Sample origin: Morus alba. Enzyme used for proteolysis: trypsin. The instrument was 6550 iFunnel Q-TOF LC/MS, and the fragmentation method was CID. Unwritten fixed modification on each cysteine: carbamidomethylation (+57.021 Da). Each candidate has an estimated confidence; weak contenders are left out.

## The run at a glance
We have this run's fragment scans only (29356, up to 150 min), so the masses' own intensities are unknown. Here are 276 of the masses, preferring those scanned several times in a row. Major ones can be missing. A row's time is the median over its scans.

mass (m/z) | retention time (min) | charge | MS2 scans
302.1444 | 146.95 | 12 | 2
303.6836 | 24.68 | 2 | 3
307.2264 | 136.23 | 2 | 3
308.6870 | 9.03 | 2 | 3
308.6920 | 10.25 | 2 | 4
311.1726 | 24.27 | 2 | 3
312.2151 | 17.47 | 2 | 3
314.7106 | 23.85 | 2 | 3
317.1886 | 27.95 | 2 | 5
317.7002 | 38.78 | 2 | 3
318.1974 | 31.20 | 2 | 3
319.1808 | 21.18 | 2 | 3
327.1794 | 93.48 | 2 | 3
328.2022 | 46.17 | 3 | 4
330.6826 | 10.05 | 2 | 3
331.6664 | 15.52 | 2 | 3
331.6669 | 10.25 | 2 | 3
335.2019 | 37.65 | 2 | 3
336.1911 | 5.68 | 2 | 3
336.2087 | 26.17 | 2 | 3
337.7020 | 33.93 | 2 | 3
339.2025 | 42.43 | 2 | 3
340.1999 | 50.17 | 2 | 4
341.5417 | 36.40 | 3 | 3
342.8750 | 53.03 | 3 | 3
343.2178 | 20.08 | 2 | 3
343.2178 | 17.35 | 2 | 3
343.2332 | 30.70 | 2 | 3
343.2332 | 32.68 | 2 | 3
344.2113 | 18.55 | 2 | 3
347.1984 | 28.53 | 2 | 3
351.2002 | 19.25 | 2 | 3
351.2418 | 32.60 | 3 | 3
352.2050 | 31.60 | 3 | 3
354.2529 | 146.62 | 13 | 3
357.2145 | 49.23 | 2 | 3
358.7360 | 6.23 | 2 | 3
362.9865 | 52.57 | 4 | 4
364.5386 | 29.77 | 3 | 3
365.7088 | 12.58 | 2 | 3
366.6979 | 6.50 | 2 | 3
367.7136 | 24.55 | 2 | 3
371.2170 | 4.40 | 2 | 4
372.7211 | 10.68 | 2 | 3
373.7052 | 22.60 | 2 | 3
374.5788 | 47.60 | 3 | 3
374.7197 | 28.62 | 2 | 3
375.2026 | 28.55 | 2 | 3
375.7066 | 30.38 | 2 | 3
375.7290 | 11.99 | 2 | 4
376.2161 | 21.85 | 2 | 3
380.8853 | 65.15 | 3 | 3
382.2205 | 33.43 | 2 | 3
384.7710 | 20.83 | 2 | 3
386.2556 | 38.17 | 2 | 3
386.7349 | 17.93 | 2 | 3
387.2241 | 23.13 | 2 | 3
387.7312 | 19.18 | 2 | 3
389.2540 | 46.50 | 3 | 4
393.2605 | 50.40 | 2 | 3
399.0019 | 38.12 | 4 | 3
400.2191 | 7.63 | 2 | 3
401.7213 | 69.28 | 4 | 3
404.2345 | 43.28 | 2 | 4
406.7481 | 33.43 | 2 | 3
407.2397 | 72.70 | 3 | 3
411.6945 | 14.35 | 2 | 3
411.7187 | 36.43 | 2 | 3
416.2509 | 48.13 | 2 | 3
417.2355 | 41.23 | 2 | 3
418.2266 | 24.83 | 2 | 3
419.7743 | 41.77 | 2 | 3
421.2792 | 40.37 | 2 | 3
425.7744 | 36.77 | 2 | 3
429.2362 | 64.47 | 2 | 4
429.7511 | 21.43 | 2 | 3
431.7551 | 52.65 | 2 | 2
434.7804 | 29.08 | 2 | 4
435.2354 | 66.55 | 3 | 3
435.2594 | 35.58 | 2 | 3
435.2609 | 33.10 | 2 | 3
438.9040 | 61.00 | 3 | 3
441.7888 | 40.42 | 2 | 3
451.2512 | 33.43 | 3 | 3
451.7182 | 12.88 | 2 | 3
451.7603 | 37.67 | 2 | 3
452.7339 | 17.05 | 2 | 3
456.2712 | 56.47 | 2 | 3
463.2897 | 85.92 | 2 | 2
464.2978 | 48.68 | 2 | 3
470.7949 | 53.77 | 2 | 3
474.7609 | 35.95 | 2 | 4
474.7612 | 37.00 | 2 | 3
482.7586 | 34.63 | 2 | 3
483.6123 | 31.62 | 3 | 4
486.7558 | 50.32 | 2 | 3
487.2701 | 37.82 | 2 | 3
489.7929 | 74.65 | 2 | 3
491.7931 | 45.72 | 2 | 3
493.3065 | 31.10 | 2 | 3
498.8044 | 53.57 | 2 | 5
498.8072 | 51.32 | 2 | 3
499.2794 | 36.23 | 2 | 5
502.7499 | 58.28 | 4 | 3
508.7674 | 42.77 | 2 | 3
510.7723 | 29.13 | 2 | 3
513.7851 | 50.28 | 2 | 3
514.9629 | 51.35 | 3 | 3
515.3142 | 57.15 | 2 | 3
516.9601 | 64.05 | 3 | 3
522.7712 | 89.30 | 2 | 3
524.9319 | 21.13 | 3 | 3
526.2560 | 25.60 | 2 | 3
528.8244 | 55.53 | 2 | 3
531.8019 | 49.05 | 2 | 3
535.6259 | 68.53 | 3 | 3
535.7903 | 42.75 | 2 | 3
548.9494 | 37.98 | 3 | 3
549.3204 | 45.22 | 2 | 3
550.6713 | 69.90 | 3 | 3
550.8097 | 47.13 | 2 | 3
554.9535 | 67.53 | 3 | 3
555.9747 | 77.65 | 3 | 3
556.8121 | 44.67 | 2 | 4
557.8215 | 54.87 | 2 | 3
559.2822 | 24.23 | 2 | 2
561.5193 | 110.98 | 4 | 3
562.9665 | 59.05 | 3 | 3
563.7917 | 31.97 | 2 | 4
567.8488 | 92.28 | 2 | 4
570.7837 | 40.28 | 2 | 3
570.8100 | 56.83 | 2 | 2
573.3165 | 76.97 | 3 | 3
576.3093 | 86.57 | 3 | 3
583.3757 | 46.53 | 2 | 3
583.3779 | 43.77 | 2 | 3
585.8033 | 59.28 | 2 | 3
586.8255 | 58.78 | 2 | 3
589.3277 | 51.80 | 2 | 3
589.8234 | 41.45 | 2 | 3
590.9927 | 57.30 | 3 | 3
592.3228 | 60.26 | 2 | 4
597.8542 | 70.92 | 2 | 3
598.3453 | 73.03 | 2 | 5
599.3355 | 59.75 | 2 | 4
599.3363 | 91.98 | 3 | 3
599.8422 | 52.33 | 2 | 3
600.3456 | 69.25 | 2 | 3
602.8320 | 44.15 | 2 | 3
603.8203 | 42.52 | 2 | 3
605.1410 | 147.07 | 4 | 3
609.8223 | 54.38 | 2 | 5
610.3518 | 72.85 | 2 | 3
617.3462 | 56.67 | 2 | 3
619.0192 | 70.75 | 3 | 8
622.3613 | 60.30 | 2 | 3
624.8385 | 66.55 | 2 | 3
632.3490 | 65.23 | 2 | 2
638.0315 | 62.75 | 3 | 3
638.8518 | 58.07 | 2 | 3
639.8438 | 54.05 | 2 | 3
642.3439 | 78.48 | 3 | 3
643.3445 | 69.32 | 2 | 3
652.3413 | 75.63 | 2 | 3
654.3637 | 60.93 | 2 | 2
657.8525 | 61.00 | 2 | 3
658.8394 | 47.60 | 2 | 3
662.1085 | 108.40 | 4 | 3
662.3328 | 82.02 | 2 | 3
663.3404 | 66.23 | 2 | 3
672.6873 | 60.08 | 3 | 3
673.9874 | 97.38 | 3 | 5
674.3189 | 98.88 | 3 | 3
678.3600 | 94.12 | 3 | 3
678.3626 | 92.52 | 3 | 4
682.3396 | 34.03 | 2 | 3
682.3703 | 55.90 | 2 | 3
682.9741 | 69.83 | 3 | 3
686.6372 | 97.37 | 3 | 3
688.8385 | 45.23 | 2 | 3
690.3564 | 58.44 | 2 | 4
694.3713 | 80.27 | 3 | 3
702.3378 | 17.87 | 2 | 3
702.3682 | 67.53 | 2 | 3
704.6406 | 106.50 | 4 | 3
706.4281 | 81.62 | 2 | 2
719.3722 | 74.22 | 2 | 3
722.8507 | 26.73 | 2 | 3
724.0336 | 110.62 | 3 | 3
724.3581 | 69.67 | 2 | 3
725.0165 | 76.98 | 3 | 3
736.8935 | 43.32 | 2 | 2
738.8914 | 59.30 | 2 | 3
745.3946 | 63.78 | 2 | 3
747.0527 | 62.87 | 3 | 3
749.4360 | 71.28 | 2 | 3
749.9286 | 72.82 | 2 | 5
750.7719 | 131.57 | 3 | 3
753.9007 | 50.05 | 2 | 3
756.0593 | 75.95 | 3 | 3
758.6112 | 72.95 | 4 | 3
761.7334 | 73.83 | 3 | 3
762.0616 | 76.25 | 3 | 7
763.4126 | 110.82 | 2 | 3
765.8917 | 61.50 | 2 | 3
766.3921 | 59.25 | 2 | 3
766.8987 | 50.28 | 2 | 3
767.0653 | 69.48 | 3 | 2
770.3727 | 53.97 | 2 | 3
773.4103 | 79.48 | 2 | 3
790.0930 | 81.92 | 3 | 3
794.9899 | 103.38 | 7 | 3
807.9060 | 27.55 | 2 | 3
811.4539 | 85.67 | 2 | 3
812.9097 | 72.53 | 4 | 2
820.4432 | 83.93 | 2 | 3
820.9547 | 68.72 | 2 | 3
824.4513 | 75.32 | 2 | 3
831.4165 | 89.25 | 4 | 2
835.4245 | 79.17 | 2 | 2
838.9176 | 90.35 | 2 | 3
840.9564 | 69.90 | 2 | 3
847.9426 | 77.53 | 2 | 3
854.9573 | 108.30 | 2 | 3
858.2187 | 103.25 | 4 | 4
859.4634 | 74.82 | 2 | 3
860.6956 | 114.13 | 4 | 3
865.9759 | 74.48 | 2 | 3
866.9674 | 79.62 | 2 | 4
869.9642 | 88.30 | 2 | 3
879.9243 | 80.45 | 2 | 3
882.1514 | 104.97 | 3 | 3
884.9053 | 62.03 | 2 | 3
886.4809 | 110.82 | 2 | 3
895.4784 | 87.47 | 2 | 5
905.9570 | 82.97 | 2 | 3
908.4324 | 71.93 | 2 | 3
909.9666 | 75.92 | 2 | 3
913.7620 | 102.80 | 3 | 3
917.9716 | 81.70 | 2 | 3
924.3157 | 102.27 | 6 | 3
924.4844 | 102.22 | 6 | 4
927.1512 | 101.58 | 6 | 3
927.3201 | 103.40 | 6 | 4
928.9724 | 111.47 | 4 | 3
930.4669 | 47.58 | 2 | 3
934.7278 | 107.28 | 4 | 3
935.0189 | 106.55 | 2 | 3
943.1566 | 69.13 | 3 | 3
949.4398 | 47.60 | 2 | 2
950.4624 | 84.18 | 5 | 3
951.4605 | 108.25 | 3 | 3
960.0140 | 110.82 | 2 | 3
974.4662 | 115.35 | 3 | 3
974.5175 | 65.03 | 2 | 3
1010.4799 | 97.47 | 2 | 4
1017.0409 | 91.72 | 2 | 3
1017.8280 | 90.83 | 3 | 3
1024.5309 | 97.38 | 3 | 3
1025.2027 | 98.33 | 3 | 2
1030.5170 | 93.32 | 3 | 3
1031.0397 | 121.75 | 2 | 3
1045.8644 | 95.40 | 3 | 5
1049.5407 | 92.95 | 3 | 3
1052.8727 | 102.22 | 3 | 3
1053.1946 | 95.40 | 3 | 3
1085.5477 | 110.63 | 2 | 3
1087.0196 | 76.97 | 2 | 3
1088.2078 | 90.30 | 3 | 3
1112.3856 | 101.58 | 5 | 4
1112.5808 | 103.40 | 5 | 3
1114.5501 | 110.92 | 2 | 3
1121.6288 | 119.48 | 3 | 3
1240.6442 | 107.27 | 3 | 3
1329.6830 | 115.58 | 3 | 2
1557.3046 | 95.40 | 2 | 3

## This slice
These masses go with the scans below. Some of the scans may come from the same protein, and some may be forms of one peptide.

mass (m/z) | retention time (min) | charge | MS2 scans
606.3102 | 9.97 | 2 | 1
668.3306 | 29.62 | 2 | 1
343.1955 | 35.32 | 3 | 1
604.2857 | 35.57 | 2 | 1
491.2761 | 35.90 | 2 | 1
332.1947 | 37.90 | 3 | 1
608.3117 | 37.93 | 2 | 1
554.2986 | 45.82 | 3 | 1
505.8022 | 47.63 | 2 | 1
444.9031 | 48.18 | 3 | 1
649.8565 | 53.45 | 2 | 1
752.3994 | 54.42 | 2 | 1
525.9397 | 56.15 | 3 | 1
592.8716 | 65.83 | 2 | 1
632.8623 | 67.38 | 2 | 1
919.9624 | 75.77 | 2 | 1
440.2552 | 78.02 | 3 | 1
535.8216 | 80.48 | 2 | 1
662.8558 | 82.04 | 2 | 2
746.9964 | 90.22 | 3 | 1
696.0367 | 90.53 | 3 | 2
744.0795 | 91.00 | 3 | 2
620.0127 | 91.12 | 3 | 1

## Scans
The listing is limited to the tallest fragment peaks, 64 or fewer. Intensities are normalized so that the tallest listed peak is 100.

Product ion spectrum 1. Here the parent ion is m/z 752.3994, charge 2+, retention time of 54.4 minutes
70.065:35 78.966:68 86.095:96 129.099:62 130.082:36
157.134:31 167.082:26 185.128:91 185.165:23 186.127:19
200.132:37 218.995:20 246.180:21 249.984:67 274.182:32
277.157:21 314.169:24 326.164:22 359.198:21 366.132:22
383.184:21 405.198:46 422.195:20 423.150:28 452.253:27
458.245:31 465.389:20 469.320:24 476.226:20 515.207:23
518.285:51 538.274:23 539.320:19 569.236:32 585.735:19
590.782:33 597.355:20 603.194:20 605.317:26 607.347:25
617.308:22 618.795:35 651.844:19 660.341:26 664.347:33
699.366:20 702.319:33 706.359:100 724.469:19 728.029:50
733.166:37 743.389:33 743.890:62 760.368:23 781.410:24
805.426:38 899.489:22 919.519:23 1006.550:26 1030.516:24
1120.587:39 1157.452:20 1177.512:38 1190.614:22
Peak annotations: y3 at 405.198; y4 at 518.285; y5 at 605.317; y6 at 706.359; y7 at 805.426; y11 at 1190.614; y12(2+) at 660.341; b2 at 185.128; b3 at 314.169; b7 at 699.366; b9 at 899.489; b8-17 at 781.410; a2 at 157.134; precursor-18(2+) at 743.389; precursor-17(2+) at 743.890; imm L/I at 86.095
First choice: LAEANSLVTSIEEK (confidence 0.99)
Protein: Nuclear matrix constituent protein 1-like protein (L484_009144, W9R5Q2, Morus notabilis)

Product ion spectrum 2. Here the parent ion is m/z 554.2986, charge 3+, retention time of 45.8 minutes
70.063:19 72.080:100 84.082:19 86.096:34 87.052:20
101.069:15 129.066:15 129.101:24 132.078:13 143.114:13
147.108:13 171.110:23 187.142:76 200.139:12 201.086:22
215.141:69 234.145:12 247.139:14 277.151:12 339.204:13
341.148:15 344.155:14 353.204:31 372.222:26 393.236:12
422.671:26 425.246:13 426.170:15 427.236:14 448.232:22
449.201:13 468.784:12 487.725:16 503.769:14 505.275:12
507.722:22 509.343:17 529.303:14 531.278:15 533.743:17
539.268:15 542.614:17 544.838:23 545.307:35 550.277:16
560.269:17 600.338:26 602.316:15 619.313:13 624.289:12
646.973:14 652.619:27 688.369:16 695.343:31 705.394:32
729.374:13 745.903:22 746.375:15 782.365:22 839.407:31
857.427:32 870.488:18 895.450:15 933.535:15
Peak annotations: y3 at 372.222; y5 at 600.338; y6 at 729.374; y8 at 857.427; b6 at 705.394; b6(2+) at 353.204; b10(2+) at 531.278; y1-18 at 129.101; b6-17 at 688.369; imm P at 70.063; imm V at 72.080; imm L/I at 86.096
First choice: KIYVSNVGAELDPQK (confidence 0.90)
Protein: Uncharacterized RNA-binding protein (L484_008334, W9S003, Morus notabilis)

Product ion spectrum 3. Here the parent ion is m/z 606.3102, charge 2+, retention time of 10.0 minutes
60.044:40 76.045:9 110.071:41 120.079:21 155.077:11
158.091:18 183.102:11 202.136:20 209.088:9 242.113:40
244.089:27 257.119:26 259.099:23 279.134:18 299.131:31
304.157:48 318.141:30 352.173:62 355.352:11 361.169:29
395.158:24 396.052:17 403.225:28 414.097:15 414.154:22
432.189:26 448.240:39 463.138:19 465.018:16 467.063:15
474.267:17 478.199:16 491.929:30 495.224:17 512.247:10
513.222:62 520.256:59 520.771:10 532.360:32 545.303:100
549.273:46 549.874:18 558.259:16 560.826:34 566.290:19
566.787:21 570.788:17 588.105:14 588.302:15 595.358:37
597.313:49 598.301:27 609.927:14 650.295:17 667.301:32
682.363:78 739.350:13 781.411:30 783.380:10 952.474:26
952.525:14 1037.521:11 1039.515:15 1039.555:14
Peak annotations: y2 at 304.157; y3 at 403.225; y4 at 474.267; y5 at 545.303; y6 at 682.363; y8(2+) at 448.240; y10 at 1039.515; y11(2+) at 570.788; b11 at 1037.521; y1-17 at 158.091; b3-18 at 242.113; b4-18 at 299.131; b5-17 at 414.154; b6-18 at 512.247; b6-17 at 513.222; b7-17 at 650.295; b8-17(2+) at 361.169; precursor-18(2+) at 597.313; imm S at 60.044; imm H at 110.071
First choice: ATSGNVHAAVER (confidence 0.99)
Protein: Ubiquilin-1 (L484_006581, W9S8S6, Morus notabilis)

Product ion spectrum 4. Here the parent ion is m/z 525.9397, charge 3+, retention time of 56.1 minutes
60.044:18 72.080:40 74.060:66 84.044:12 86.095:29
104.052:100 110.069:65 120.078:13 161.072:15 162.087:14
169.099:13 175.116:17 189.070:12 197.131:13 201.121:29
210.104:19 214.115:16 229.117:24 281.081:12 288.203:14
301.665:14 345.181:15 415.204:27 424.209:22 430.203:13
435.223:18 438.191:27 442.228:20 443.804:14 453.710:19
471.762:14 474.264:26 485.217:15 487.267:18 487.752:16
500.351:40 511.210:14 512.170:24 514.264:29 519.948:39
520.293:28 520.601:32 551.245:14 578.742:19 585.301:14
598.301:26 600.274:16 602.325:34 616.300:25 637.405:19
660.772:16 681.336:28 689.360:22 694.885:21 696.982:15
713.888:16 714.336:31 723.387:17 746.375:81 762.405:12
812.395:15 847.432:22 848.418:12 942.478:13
Peak annotations: y1 at 175.116; y2 at 288.203; y4 at 474.264; y5 at 602.325; y5(2+) at 301.665; y6 at 689.360; y6(2+) at 345.181; y7 at 746.375; y8 at 847.432; y8(2+) at 424.209; b2 at 189.070; b6 at 616.300; y5-17 at 585.301; y8-18(2+) at 415.204; y9-18(2+) at 471.762; y14-18(2+) at 713.888; b6-18 at 598.301; a2 at 161.072; precursor-18(3+) at 519.948; internal LS at 201.121; imm S at 60.044; imm V at 72.080; imm T at 74.060; imm E-18 at 84.044; imm L/I at 86.095; imm M at 104.052
First choice: MGQLSVLTGSQGEIR (confidence 0.90)
Protein: Peroxidase (L484_001961, W9SM58, Morus notabilis)

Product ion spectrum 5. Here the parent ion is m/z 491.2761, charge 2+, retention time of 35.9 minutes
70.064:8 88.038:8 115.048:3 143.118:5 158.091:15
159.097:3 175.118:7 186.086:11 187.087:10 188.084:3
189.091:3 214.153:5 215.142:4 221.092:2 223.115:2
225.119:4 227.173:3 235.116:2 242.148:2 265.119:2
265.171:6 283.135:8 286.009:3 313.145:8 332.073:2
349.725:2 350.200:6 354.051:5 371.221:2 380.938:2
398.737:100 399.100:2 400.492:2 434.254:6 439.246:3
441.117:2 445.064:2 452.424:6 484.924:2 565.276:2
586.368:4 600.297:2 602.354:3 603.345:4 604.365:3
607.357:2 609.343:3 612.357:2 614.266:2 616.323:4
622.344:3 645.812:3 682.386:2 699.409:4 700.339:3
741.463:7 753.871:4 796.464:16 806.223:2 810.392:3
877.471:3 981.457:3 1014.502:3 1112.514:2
Peak annotations: y1 at 175.118; y5 at 602.354; y6 at 699.409; y7 at 796.464; y7(2+) at 398.737; y8(2+) at 434.254; b2 at 186.086; b3 at 283.135; y6-17 at 682.386; a2 at 158.091; imm P at 70.064; a2 isotope at 159.097
First choice: NAPPNLSLR (confidence 0.98)
Protein: Peroxidase (L484_001961, W9SM58, Morus notabilis)

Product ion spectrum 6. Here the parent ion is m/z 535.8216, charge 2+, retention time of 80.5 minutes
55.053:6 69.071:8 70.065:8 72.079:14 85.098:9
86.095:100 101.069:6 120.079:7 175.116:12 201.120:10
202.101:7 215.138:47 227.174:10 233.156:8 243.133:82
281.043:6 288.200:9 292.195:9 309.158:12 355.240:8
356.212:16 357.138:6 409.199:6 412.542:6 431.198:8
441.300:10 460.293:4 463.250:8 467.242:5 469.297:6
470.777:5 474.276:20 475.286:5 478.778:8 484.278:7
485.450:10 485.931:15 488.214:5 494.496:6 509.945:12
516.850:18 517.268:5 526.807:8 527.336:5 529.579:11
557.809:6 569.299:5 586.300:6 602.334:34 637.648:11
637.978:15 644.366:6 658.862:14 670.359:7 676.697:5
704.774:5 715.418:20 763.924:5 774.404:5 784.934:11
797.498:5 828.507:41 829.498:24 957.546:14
Peak annotations: y1 at 175.116; y2 at 288.200; y3 at 474.276; y4 at 602.334; y5 at 715.418; y6 at 828.507; y7 at 957.546; b2 at 243.133; b3 at 356.212; b4 at 469.297; a2 at 215.138; a4 at 441.300; precursor-18(2+) at 526.807; internal LI at 227.174; imm L/I at 86.095; imm Q at 101.069
First choice: IELIQWLR (confidence 0.99)
Protein: Mitochondrial glycoprotein (L484_014460, W9QJN7, Morus notabilis)

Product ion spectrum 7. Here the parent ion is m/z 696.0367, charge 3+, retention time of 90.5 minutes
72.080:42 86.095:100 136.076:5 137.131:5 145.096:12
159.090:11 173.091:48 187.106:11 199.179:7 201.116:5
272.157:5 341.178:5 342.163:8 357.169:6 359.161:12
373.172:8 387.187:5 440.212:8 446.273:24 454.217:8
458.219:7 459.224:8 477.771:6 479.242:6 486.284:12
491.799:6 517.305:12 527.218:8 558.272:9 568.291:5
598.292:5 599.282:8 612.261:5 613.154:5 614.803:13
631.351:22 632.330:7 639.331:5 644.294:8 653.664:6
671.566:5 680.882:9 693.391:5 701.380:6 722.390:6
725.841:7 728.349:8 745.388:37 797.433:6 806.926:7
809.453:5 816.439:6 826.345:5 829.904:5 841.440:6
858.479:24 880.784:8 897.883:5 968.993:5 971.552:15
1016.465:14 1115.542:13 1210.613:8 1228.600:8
Peak annotations: y4 at 446.273; y5 at 517.305; y6 at 631.351; y7 at 745.388; y8 at 858.479; y9 at 971.552; y9(2+) at 486.284; y13(2+) at 693.391; b2 at 173.091; b3 at 272.157; b4 at 387.187; b5 at 458.219; b6 at 644.294; b10 at 1016.465; b11 at 1115.542; b12 at 1228.600; y8-17 at 841.440; y9-17(2+) at 477.771; b5-18 at 440.212; b12-18 at 1210.613; a2 at 145.096; internal GTVD at 373.172; imm V at 72.080; imm L/I at 86.095; imm W at 159.090
First choice: TAVDAWGTVDVLINNAGITR (confidence 0.99)
Protein: 3-oxoacyl-[acyl-carrier-protein] reductase (L484_006908, W9RYU2, Morus notabilis)

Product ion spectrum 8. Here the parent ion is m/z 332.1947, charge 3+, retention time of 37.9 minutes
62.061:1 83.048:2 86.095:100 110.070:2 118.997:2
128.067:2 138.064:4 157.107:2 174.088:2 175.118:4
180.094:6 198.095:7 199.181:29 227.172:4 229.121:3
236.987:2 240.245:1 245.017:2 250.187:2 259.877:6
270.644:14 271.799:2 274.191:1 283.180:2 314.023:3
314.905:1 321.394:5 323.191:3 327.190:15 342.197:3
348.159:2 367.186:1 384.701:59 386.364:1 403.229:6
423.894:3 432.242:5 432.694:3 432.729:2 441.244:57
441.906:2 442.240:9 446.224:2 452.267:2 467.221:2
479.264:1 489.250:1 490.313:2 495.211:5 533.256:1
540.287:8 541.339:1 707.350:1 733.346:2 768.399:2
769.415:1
Peak annotations: y1 at 175.118; y2 at 274.191; y3 at 403.229; y4 at 540.287; y4(2+) at 270.644; y5(2+) at 327.190; y6 at 768.399; y6(2+) at 384.701; y7(2+) at 441.244; b2 at 227.172; b3 at 342.197; y1-18 at 157.107; y7-18(2+) at 432.242; y7-17(2+) at 432.729; a2 at 199.181; imm L/I at 86.095; imm H at 110.070
First choice: LIDLHEVR (confidence 0.99)
Protein: ACT domain-containing protein (L484_011796, W9S3U2, Morus notabilis)

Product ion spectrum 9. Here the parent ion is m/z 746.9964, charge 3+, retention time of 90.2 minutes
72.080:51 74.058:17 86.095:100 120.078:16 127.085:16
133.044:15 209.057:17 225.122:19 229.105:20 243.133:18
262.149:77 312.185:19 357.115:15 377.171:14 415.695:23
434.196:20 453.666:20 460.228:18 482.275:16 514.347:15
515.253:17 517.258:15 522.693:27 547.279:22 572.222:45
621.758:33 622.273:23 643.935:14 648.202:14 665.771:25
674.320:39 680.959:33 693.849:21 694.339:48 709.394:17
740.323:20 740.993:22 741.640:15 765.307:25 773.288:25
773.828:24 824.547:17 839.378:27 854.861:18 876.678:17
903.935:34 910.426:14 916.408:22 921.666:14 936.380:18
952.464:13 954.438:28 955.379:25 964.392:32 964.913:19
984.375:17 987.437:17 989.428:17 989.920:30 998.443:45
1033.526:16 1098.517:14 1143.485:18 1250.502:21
Peak annotations: no ion series assigned
First choice: no reliable match

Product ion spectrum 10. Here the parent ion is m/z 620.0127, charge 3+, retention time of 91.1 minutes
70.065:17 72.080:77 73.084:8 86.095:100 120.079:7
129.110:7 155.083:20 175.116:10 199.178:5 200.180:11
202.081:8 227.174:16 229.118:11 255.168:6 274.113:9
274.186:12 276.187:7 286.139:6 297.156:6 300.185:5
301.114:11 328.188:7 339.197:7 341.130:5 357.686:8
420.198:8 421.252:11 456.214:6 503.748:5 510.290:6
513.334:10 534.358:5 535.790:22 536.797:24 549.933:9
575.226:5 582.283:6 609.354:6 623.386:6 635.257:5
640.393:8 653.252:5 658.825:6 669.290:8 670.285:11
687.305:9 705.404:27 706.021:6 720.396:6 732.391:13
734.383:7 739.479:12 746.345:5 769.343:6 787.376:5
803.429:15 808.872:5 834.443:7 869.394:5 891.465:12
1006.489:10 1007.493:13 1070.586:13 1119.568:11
Peak annotations: y1 at 175.116; y2 at 274.186; y3 at 421.252; y6 at 705.404; y7 at 834.443; y8 at 891.465; y9 at 1006.489; y9(2+) at 503.748; y10 at 1119.568; b2 at 227.174; b6 at 640.393; b7 at 739.479; a2 at 199.178; internal SN at 202.081; internal LD at 229.118; internal LDG at 286.139; internal EGN at 301.114; internal VLD at 328.188; imm V at 72.080; imm L/I at 86.095; imm F at 120.079; imm V isotope at 73.084
First choice: LLSNLVVLDGEGNLFVR (confidence 0.90)
Protein: Activator of 90 kDa heat shock protein ATPase-1-like protein (L484_028032, W9SFX3, Morus notabilis)

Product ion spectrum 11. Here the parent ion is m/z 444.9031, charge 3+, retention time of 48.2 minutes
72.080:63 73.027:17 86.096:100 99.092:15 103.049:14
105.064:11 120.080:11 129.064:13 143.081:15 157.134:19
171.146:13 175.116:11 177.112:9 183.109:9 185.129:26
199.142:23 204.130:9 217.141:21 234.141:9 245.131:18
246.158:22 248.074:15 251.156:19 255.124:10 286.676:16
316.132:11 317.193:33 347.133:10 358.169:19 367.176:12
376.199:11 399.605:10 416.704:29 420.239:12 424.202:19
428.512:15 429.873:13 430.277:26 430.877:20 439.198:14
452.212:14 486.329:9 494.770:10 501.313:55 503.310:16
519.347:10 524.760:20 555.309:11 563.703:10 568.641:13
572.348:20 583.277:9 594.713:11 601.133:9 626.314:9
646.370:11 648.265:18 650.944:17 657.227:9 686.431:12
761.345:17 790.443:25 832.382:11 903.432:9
Peak annotations: y1 at 175.116; y2 at 246.158; y3 at 317.193; y4 at 430.277; y5 at 501.313; y6 at 572.348; y6(2+) at 286.676; b2 at 199.142; b6 at 648.265; b7 at 761.345; b8 at 832.382; b9 at 903.432; a2 at 171.146; imm V at 72.080; imm L/I at 86.096
First choice: VVSCSDIAAIAAR (confidence 0.99)
Protein: Peroxidase (L484_001961, W9SM58, Morus notabilis)

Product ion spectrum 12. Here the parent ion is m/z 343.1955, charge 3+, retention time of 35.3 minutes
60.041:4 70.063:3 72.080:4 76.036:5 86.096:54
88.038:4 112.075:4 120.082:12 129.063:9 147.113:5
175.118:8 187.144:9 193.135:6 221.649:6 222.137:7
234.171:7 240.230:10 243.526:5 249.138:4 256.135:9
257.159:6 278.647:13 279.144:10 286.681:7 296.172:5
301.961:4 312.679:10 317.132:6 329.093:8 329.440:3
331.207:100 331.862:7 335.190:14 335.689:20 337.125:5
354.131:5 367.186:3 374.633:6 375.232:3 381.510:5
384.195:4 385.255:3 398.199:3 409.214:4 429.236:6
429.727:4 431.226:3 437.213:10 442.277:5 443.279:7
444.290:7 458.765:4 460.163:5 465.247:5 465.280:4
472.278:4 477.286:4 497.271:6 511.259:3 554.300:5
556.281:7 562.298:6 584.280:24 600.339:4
Peak annotations: y1 at 175.118; y3 at 331.207; y4 at 444.290; y7(2+) at 429.236; b4 at 437.213; b5 at 584.280; y2-17 at 257.159; imm V at 72.080; imm L/I at 86.096; imm F at 120.082
First choice: AVHEFLGVR (confidence 0.99)
Protein: Mitochondrial glycoprotein (L484_014460, W9QJN7, Morus notabilis)

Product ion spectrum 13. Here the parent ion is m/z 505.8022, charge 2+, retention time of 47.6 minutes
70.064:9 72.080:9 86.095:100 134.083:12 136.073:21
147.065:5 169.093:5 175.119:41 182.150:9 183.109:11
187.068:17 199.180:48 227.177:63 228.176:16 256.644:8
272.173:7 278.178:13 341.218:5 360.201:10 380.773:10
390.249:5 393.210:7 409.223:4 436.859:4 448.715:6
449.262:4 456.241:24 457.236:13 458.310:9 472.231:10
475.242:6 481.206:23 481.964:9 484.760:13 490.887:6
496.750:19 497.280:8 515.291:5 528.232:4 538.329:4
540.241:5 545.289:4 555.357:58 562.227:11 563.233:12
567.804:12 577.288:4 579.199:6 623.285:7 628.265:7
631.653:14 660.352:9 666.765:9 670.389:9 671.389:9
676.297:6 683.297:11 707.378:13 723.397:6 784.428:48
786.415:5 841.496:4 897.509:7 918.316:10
Peak annotations: y1 at 175.119; y4 at 458.310; y5 at 555.357; y6 at 670.389; y7 at 784.428; y8 at 897.509; y8(2+) at 449.262; b2 at 227.177; b3 at 341.218; b4 at 456.241; b7 at 723.397; y5-17 at 538.329; a2 at 199.180; precursor-17(2+) at 497.280; imm P at 70.064; imm L/I at 86.095
First choice: ILNDPGILR (confidence 0.99)
Protein: Ubiquilin-1 (L484_006581, W9S8S6, Morus notabilis)

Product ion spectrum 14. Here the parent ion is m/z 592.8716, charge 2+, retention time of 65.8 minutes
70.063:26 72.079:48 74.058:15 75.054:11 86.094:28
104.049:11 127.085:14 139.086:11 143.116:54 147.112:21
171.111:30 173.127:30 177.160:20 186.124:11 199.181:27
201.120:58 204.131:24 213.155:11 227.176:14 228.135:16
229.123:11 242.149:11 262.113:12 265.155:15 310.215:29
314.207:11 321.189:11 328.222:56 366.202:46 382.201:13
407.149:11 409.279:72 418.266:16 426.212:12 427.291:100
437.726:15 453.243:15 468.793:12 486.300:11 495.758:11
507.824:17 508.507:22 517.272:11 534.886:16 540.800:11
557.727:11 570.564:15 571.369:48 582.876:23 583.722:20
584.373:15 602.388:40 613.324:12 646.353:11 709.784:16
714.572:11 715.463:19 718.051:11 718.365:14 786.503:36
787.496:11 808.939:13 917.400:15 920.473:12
Peak annotations: y1 at 147.112; y2 at 204.131; y4 at 418.266; y6 at 602.388; y7 at 715.463; y8 at 786.503; y10(2+) at 507.824; b2 at 171.111; b3 at 228.135; y2-18 at 186.124; y6-18 at 584.373; b4-17 at 382.201; b5-17 at 453.243; a2 at 143.116; internal LTL at 328.222; imm L/I at 86.094
First choice: GIGK[Carbamyl]AIALTLGK (confidence 0.90)
Protein: 3-oxoacyl-[acyl-carrier-protein] reductase (L484_006908, W9RYU2, Morus notabilis)

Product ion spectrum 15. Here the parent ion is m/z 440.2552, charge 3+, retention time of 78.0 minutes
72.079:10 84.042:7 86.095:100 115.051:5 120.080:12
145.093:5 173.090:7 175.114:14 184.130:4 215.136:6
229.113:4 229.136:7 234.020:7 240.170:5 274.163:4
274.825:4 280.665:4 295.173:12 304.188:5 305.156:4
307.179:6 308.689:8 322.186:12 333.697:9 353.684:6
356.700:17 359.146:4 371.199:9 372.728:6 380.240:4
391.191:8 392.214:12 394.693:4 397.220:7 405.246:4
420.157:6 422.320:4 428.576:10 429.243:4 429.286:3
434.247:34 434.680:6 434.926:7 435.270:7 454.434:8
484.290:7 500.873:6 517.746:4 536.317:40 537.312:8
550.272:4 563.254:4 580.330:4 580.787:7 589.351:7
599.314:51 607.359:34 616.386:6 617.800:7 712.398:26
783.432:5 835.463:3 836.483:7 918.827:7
Peak annotations: y2 at 322.186; y3 at 435.270; y4 at 536.317; y5 at 607.359; y7 at 835.463; b3 at 371.199; b4 at 484.290; b5 at 599.314; b6 at 712.398; b6(2+) at 356.700; b7 at 783.432; b7(2+) at 392.214; y2-17 at 305.156; y5-18 at 589.351; y5-18(2+) at 295.173; precursor-18(3+) at 434.247; internal AT at 173.090; imm V at 72.079; imm L/I at 86.095; imm F at 120.080
First choice: RDVLDIATIFR (confidence 0.99)
Protein: ACT domain-containing protein (L484_011796, W9S3U2, Morus notabilis)

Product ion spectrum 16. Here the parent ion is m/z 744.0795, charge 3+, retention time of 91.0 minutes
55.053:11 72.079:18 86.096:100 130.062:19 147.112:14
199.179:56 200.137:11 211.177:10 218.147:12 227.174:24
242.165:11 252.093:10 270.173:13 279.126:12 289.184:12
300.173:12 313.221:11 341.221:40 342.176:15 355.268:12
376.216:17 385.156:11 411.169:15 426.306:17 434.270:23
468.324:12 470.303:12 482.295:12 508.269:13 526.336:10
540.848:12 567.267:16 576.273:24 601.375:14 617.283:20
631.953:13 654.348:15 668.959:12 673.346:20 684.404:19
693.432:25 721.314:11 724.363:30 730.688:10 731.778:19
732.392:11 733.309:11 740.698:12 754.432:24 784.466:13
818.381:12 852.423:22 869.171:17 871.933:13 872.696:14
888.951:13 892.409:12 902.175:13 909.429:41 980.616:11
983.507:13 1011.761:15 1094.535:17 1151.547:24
Peak annotations: y1 at 147.112; y2 at 218.147; y3 at 289.184; y4 at 376.216; y7 at 724.363; y8 at 852.423; y9 at 909.429; y11 at 1094.535; y12 at 1151.547; y12(2+) at 576.273; y19(2+) at 888.951; b2 at 227.174; b3 at 341.221; b10 at 980.616; y2-18 at 200.137; y9-17 at 892.409; y12-18(2+) at 567.267; y13-17(2+) at 617.283; y14-18(2+) at 673.346; b7-18 at 693.432; a2 at 199.179; a3 at 313.221; internal VGNA at 342.176; imm V at 72.079; imm L/I at 86.096
First choice: IINIASVVGLVGNAGQANYSAAK (confidence 0.99)
Protein: 3-oxoacyl-[acyl-carrier-protein] reductase (L484_006908, W9RYU2, Morus notabilis)

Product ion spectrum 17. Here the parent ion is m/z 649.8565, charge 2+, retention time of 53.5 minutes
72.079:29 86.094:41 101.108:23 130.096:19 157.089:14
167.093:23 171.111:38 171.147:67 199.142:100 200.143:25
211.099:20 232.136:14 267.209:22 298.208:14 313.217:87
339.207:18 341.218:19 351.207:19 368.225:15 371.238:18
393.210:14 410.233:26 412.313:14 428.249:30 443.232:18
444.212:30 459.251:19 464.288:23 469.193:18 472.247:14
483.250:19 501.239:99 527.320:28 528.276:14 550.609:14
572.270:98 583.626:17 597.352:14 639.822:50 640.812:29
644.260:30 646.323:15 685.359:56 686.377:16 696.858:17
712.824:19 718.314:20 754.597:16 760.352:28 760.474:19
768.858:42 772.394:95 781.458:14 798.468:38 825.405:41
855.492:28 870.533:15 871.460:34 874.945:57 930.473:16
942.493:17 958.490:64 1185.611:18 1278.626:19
Peak annotations: y2 at 232.136; y4 at 444.212; y5 at 501.239; y6 at 572.270; y7 at 685.359; y8 at 772.394; y9 at 871.460; y10 at 958.490; y13 at 1185.611; b2 at 171.111; b4 at 341.218; b5 at 428.249; b6 at 527.320; b9 at 798.468; b10 at 855.492; b5-18 at 410.233; a3 at 200.143; imm V at 72.079; imm L/I at 86.094
First choice: IGGLSVSLAGPDGR (confidence 0.99)
Protein: AT-hook motif nuclear-localized protein (L484_023264, W9RN52, Morus notabilis)

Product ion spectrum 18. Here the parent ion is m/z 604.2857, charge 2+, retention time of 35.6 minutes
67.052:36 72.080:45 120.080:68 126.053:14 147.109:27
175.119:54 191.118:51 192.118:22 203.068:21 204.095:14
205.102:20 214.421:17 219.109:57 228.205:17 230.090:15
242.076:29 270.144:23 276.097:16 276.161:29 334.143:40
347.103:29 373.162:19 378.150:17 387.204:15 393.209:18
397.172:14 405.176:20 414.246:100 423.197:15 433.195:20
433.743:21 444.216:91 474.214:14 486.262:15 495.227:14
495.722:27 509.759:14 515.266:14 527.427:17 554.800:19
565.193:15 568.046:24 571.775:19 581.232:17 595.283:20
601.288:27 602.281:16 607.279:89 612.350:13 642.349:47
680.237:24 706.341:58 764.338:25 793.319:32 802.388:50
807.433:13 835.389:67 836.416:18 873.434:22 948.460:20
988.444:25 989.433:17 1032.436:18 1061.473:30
Peak annotations: y1 at 175.119; y3 at 387.204; y4 at 444.216; y5 at 607.279; y6 at 706.341; y7 at 835.389; y8 at 948.460; b2 at 203.068; b6 at 601.288; b7 at 764.338; b3-18 at 242.076; precursor-18(2+) at 595.283; imm V at 72.080
First choice: DSGLEVYGPDR (confidence 0.99)
Protein: Pyruvate dehydrogenase E1 component subunit alpha (L484_027852, W9RNK6, Morus notabilis)
Another precursor seems to contribute: FADACDIPAAR/2 at m/z 603.78, with b4 at 405.176; y4 at 414.246; y6 at 642.349; b7 at 793.319; y9 at 988.444; b10 at 1032.436

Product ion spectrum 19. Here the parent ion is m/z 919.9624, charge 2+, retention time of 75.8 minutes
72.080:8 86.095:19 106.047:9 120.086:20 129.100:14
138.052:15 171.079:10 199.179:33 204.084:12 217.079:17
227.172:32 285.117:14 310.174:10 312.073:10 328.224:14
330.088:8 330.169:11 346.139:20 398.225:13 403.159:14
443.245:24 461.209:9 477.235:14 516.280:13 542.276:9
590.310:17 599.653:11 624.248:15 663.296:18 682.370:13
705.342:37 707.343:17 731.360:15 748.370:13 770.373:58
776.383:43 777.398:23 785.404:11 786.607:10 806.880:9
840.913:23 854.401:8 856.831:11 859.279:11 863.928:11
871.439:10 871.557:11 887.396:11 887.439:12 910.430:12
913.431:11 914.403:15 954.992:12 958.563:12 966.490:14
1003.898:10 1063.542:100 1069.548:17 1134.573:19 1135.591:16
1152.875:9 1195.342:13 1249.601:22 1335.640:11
Peak annotations: y2 at 310.174; y6 at 770.373; y8 at 966.490; y9 at 1063.542; y10 at 1134.573; y11 at 1249.601; y14(2+) at 806.880; b2 at 227.172; b4 at 443.245; b5 at 590.310; b6 at 705.342; b7 at 776.383; b10 at 1069.548; y1-18 at 129.100; y15-18(2+) at 854.401; a2 at 199.179; a3 at 328.224; internal ES at 217.079; internal LESF at 477.235; imm V at 72.080; imm L/I at 86.095
First choice: ILESFDAPPVPSFEYK (confidence 0.99)
Protein: Mitochondrial import inner membrane translocase subunit TIM17-2 (L484_006999, W9SV38, Morus notabilis)

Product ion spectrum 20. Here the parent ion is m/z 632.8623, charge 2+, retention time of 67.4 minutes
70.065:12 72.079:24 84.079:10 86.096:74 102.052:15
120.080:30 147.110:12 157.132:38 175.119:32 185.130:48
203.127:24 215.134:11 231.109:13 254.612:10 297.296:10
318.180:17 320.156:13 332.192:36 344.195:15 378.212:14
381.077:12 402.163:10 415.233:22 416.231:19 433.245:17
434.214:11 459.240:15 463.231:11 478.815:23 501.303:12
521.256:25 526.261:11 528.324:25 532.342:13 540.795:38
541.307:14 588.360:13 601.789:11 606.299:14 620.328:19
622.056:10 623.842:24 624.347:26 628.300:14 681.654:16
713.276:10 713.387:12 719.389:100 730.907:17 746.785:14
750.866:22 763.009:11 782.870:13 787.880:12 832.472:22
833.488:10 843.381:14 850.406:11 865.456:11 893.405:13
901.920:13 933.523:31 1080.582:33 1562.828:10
Peak annotations: y1 at 147.110; y4 at 434.214; y5 at 521.256; y6 at 620.328; y7 at 719.389; y8 at 832.472; y9 at 933.523; y10 at 1080.582; y10(2+) at 540.795; b2 at 185.130; b3 at 332.192; b4 at 433.245; b4-18 at 415.233; b5-18 at 528.324; a2 at 157.132; precursor-18(2+) at 623.842; precursor-17(2+) at 624.347; imm V at 72.079; imm L/I at 86.096; imm F at 120.080
First choice: ALFTIVVSGTEK (confidence 0.99)
Protein: ACT domain-containing protein (L484_011796, W9S3U2, Morus notabilis)

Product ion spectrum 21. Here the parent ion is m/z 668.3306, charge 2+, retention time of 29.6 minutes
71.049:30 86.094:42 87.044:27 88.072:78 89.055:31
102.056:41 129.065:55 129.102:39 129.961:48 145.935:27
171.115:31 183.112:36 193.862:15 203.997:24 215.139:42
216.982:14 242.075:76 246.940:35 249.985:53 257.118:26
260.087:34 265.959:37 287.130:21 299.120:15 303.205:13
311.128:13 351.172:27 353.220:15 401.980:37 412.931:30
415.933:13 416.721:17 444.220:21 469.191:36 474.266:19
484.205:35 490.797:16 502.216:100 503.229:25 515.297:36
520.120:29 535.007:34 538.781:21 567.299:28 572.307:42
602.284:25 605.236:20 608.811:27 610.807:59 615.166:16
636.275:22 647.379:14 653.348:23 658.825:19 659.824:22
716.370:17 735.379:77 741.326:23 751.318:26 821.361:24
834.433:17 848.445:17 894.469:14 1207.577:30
Compared with scan 18, the neutral mass is about 128.09 Da heavier. Shifted by that mass: scan 18's y3 to 515.297 (y4 here), y4 to 572.307 (y5 here), y5 to 735.379 (y6 here), y6 to 834.433 (y7 here).
Peak annotations: y4 at 515.297; y5 at 572.307; y6 at 735.379; y7 at 834.433; y9(2+) at 538.781; y10(2+) at 567.299; y11(2+) at 610.807; b3 at 260.087; b5 at 502.216; b8 at 821.361; y1-18 at 129.102; b3-18 at 242.075; b5-18 at 484.205; precursor-17(2+) at 659.824; imm L/I at 86.094; imm E at 102.056
First choice: DSGLEVYGPDRK (confidence 0.99)
Protein: Pyruvate dehydrogenase E1 component subunit alpha (L484_027852, W9RNK6, Morus notabilis)

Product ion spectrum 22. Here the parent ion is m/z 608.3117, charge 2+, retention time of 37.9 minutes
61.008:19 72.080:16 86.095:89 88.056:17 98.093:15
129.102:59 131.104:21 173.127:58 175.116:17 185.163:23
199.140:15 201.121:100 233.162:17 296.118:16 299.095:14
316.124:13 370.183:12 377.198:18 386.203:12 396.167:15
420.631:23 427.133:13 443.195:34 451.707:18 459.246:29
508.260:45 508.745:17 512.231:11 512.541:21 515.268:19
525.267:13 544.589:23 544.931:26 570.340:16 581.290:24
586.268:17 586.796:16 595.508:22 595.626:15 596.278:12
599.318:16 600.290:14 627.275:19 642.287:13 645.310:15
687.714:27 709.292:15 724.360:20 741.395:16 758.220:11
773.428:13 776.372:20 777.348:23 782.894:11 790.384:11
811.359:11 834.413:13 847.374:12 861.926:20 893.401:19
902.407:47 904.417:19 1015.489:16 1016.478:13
Peak annotations: y1 at 175.116; y3 at 459.246; y5 at 645.310; y7 at 902.407; y7(2+) at 451.707; y8 at 1015.489; y8(2+) at 508.260; b2 at 201.121; y7-17(2+) at 443.195; a2 at 173.127; imm L/I at 86.095
First choice: SLLQEGEFHR (confidence 0.95)
Protein: ferroxidase (L484_022224, W9R035, Morus notabilis)

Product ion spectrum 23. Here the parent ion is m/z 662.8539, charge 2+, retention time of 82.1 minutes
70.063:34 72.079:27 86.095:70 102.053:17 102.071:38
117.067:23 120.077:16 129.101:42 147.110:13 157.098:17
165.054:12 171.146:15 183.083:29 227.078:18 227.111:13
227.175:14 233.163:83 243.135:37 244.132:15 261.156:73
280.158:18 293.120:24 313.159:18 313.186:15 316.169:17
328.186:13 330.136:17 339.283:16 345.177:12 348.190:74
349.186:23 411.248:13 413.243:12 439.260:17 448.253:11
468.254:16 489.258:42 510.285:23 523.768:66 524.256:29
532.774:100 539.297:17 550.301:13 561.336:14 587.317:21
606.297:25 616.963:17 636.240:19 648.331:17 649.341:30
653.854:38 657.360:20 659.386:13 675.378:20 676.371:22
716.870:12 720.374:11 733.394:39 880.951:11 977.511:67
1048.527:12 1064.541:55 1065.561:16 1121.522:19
Peak annotations: y1 at 147.110; y3 at 349.186; y4 at 448.253; y5 at 561.336; y6 at 676.371; y7 at 733.394; y9 at 977.511; y9(2+) at 489.258; y10 at 1064.541; y10(2+) at 532.774; b2 at 261.156; b3 at 348.190; b6 at 649.341; y1-18 at 129.101; y10-18(2+) at 523.768; y10-17(2+) at 524.256; a2 at 233.163; precursor-18(2+) at 653.854; internal DIV at 328.186; imm P at 70.063; imm V at 72.079; imm L/I at 86.095
First choice: LFSPFGDIVMAK (confidence 0.99)
Protein: Branchpoint-bridging protein (L484_015498, W9RS15, Morus notabilis)

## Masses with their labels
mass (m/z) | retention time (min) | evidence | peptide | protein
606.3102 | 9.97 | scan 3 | ATSGNVHAAVER | Ubiquilin-1 (W9S8S6)
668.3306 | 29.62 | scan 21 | DSGLEVYGPDRK | Pyruvate dehydrogenase E1 component subunit alpha (W9RNK6)
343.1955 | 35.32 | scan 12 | AVHEFLGVR | Mitochondrial glycoprotein (W9QJN7)
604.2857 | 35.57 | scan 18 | DSGLEVYGPDR | Pyruvate dehydrogenase E1 component subunit alpha (W9RNK6)
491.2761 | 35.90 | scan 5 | NAPPNLSLR | Peroxidase (W9SM58)
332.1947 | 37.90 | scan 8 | LIDLHEVR | ACT domain-containing protein (W9S3U2)
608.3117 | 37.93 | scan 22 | SLLQEGEFHR | ferroxidase (W9R035)
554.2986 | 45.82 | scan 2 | KIYVSNVGAELDPQK | Uncharacterized RNA-binding protein (W9S003)
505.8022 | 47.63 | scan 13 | ILNDPGILR | Ubiquilin-1 (W9S8S6)
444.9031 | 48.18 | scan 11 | VVSCSDIAAIAAR | Peroxidase (W9SM58)
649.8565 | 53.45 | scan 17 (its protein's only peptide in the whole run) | IGGLSVSLAGPDGR | AT-hook motif nuclear-localized protein (W9RN52) (rests on one peptide)
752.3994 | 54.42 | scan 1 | LAEANSLVTSIEEK | Nuclear matrix constituent protein 1-like protein (W9R5Q2)
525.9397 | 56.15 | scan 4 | MGQLSVLTGSQGEIR | Peroxidase (W9SM58)
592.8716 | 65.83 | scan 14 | GIGK[Carbamyl]AIALTLGK | 3-oxoacyl-[acyl-carrier-protein] reductase (W9RYU2)
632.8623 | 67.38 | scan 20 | ALFTIVVSGTEK | ACT domain-containing protein (W9S3U2)
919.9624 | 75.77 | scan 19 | ILESFDAPPVPSFEYK | Mitochondrial import inner membrane translocase subunit TIM17-2 (W9SV38)
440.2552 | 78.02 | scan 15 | RDVLDIATIFR | ACT domain-containing protein (W9S3U2)
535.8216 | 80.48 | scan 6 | IELIQWLR | Mitochondrial glycoprotein (W9QJN7)
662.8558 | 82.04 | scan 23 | LFSPFGDIVMAK | Branchpoint-bridging protein (W9RS15)
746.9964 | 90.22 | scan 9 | unknown | -
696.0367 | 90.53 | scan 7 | TAVDAWGTVDVLINNAGITR | 3-oxoacyl-[acyl-carrier-protein] reductase (W9RYU2)
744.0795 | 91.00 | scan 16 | IINIASVVGLVGNAGQANYSAAK | 3-oxoacyl-[acyl-carrier-protein] reductase (W9RYU2)
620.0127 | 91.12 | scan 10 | LLSNLVVLDGEGNLFVR | Activator of 90 kDa heat shock protein ATPase-1-like protein (W9SFX3)

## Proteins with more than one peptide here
- Scans 3 and 13: 2 peptides of Ubiquilin-1 (L484_006581, W9S8S6, Morus notabilis). These scans cover residues 222-230 and 535-546 of its 553 residues.
- Scans 4, 5 and 11: 3 peptides of Peroxidase (L484_001961, W9SM58, Morus notabilis). These scans cover residues 100-108, 129-141 and 310-324 of its 350 residues.
- Scans 6 and 12: 2 peptides of Mitochondrial glycoprotein (L484_014460, W9QJN7, Morus notabilis). These scans cover residues 198-206 and 226-233 of its 243 residues.
- Scans 7, 14 and 16: 3 peptides of 3-oxoacyl-[acyl-carrier-protein] reductase (L484_006908, W9RYU2, Morus notabilis). These scans cover residues 88-99, 148-167 and 209-231 of its 320 residues.
- Scans 8, 15 and 20: 3 peptides of ACT domain-containing protein (L484_011796, W9S3U2, Morus notabilis). These scans cover residues 136-147, 405-412 and 437-447 of its 512 residues.
- Scans 18 and 21: 2 peptides of Pyruvate dehydrogenase E1 component subunit alpha (L484_027852, W9RNK6, Morus notabilis). These scans cover residues 306-317 of its 324 residues.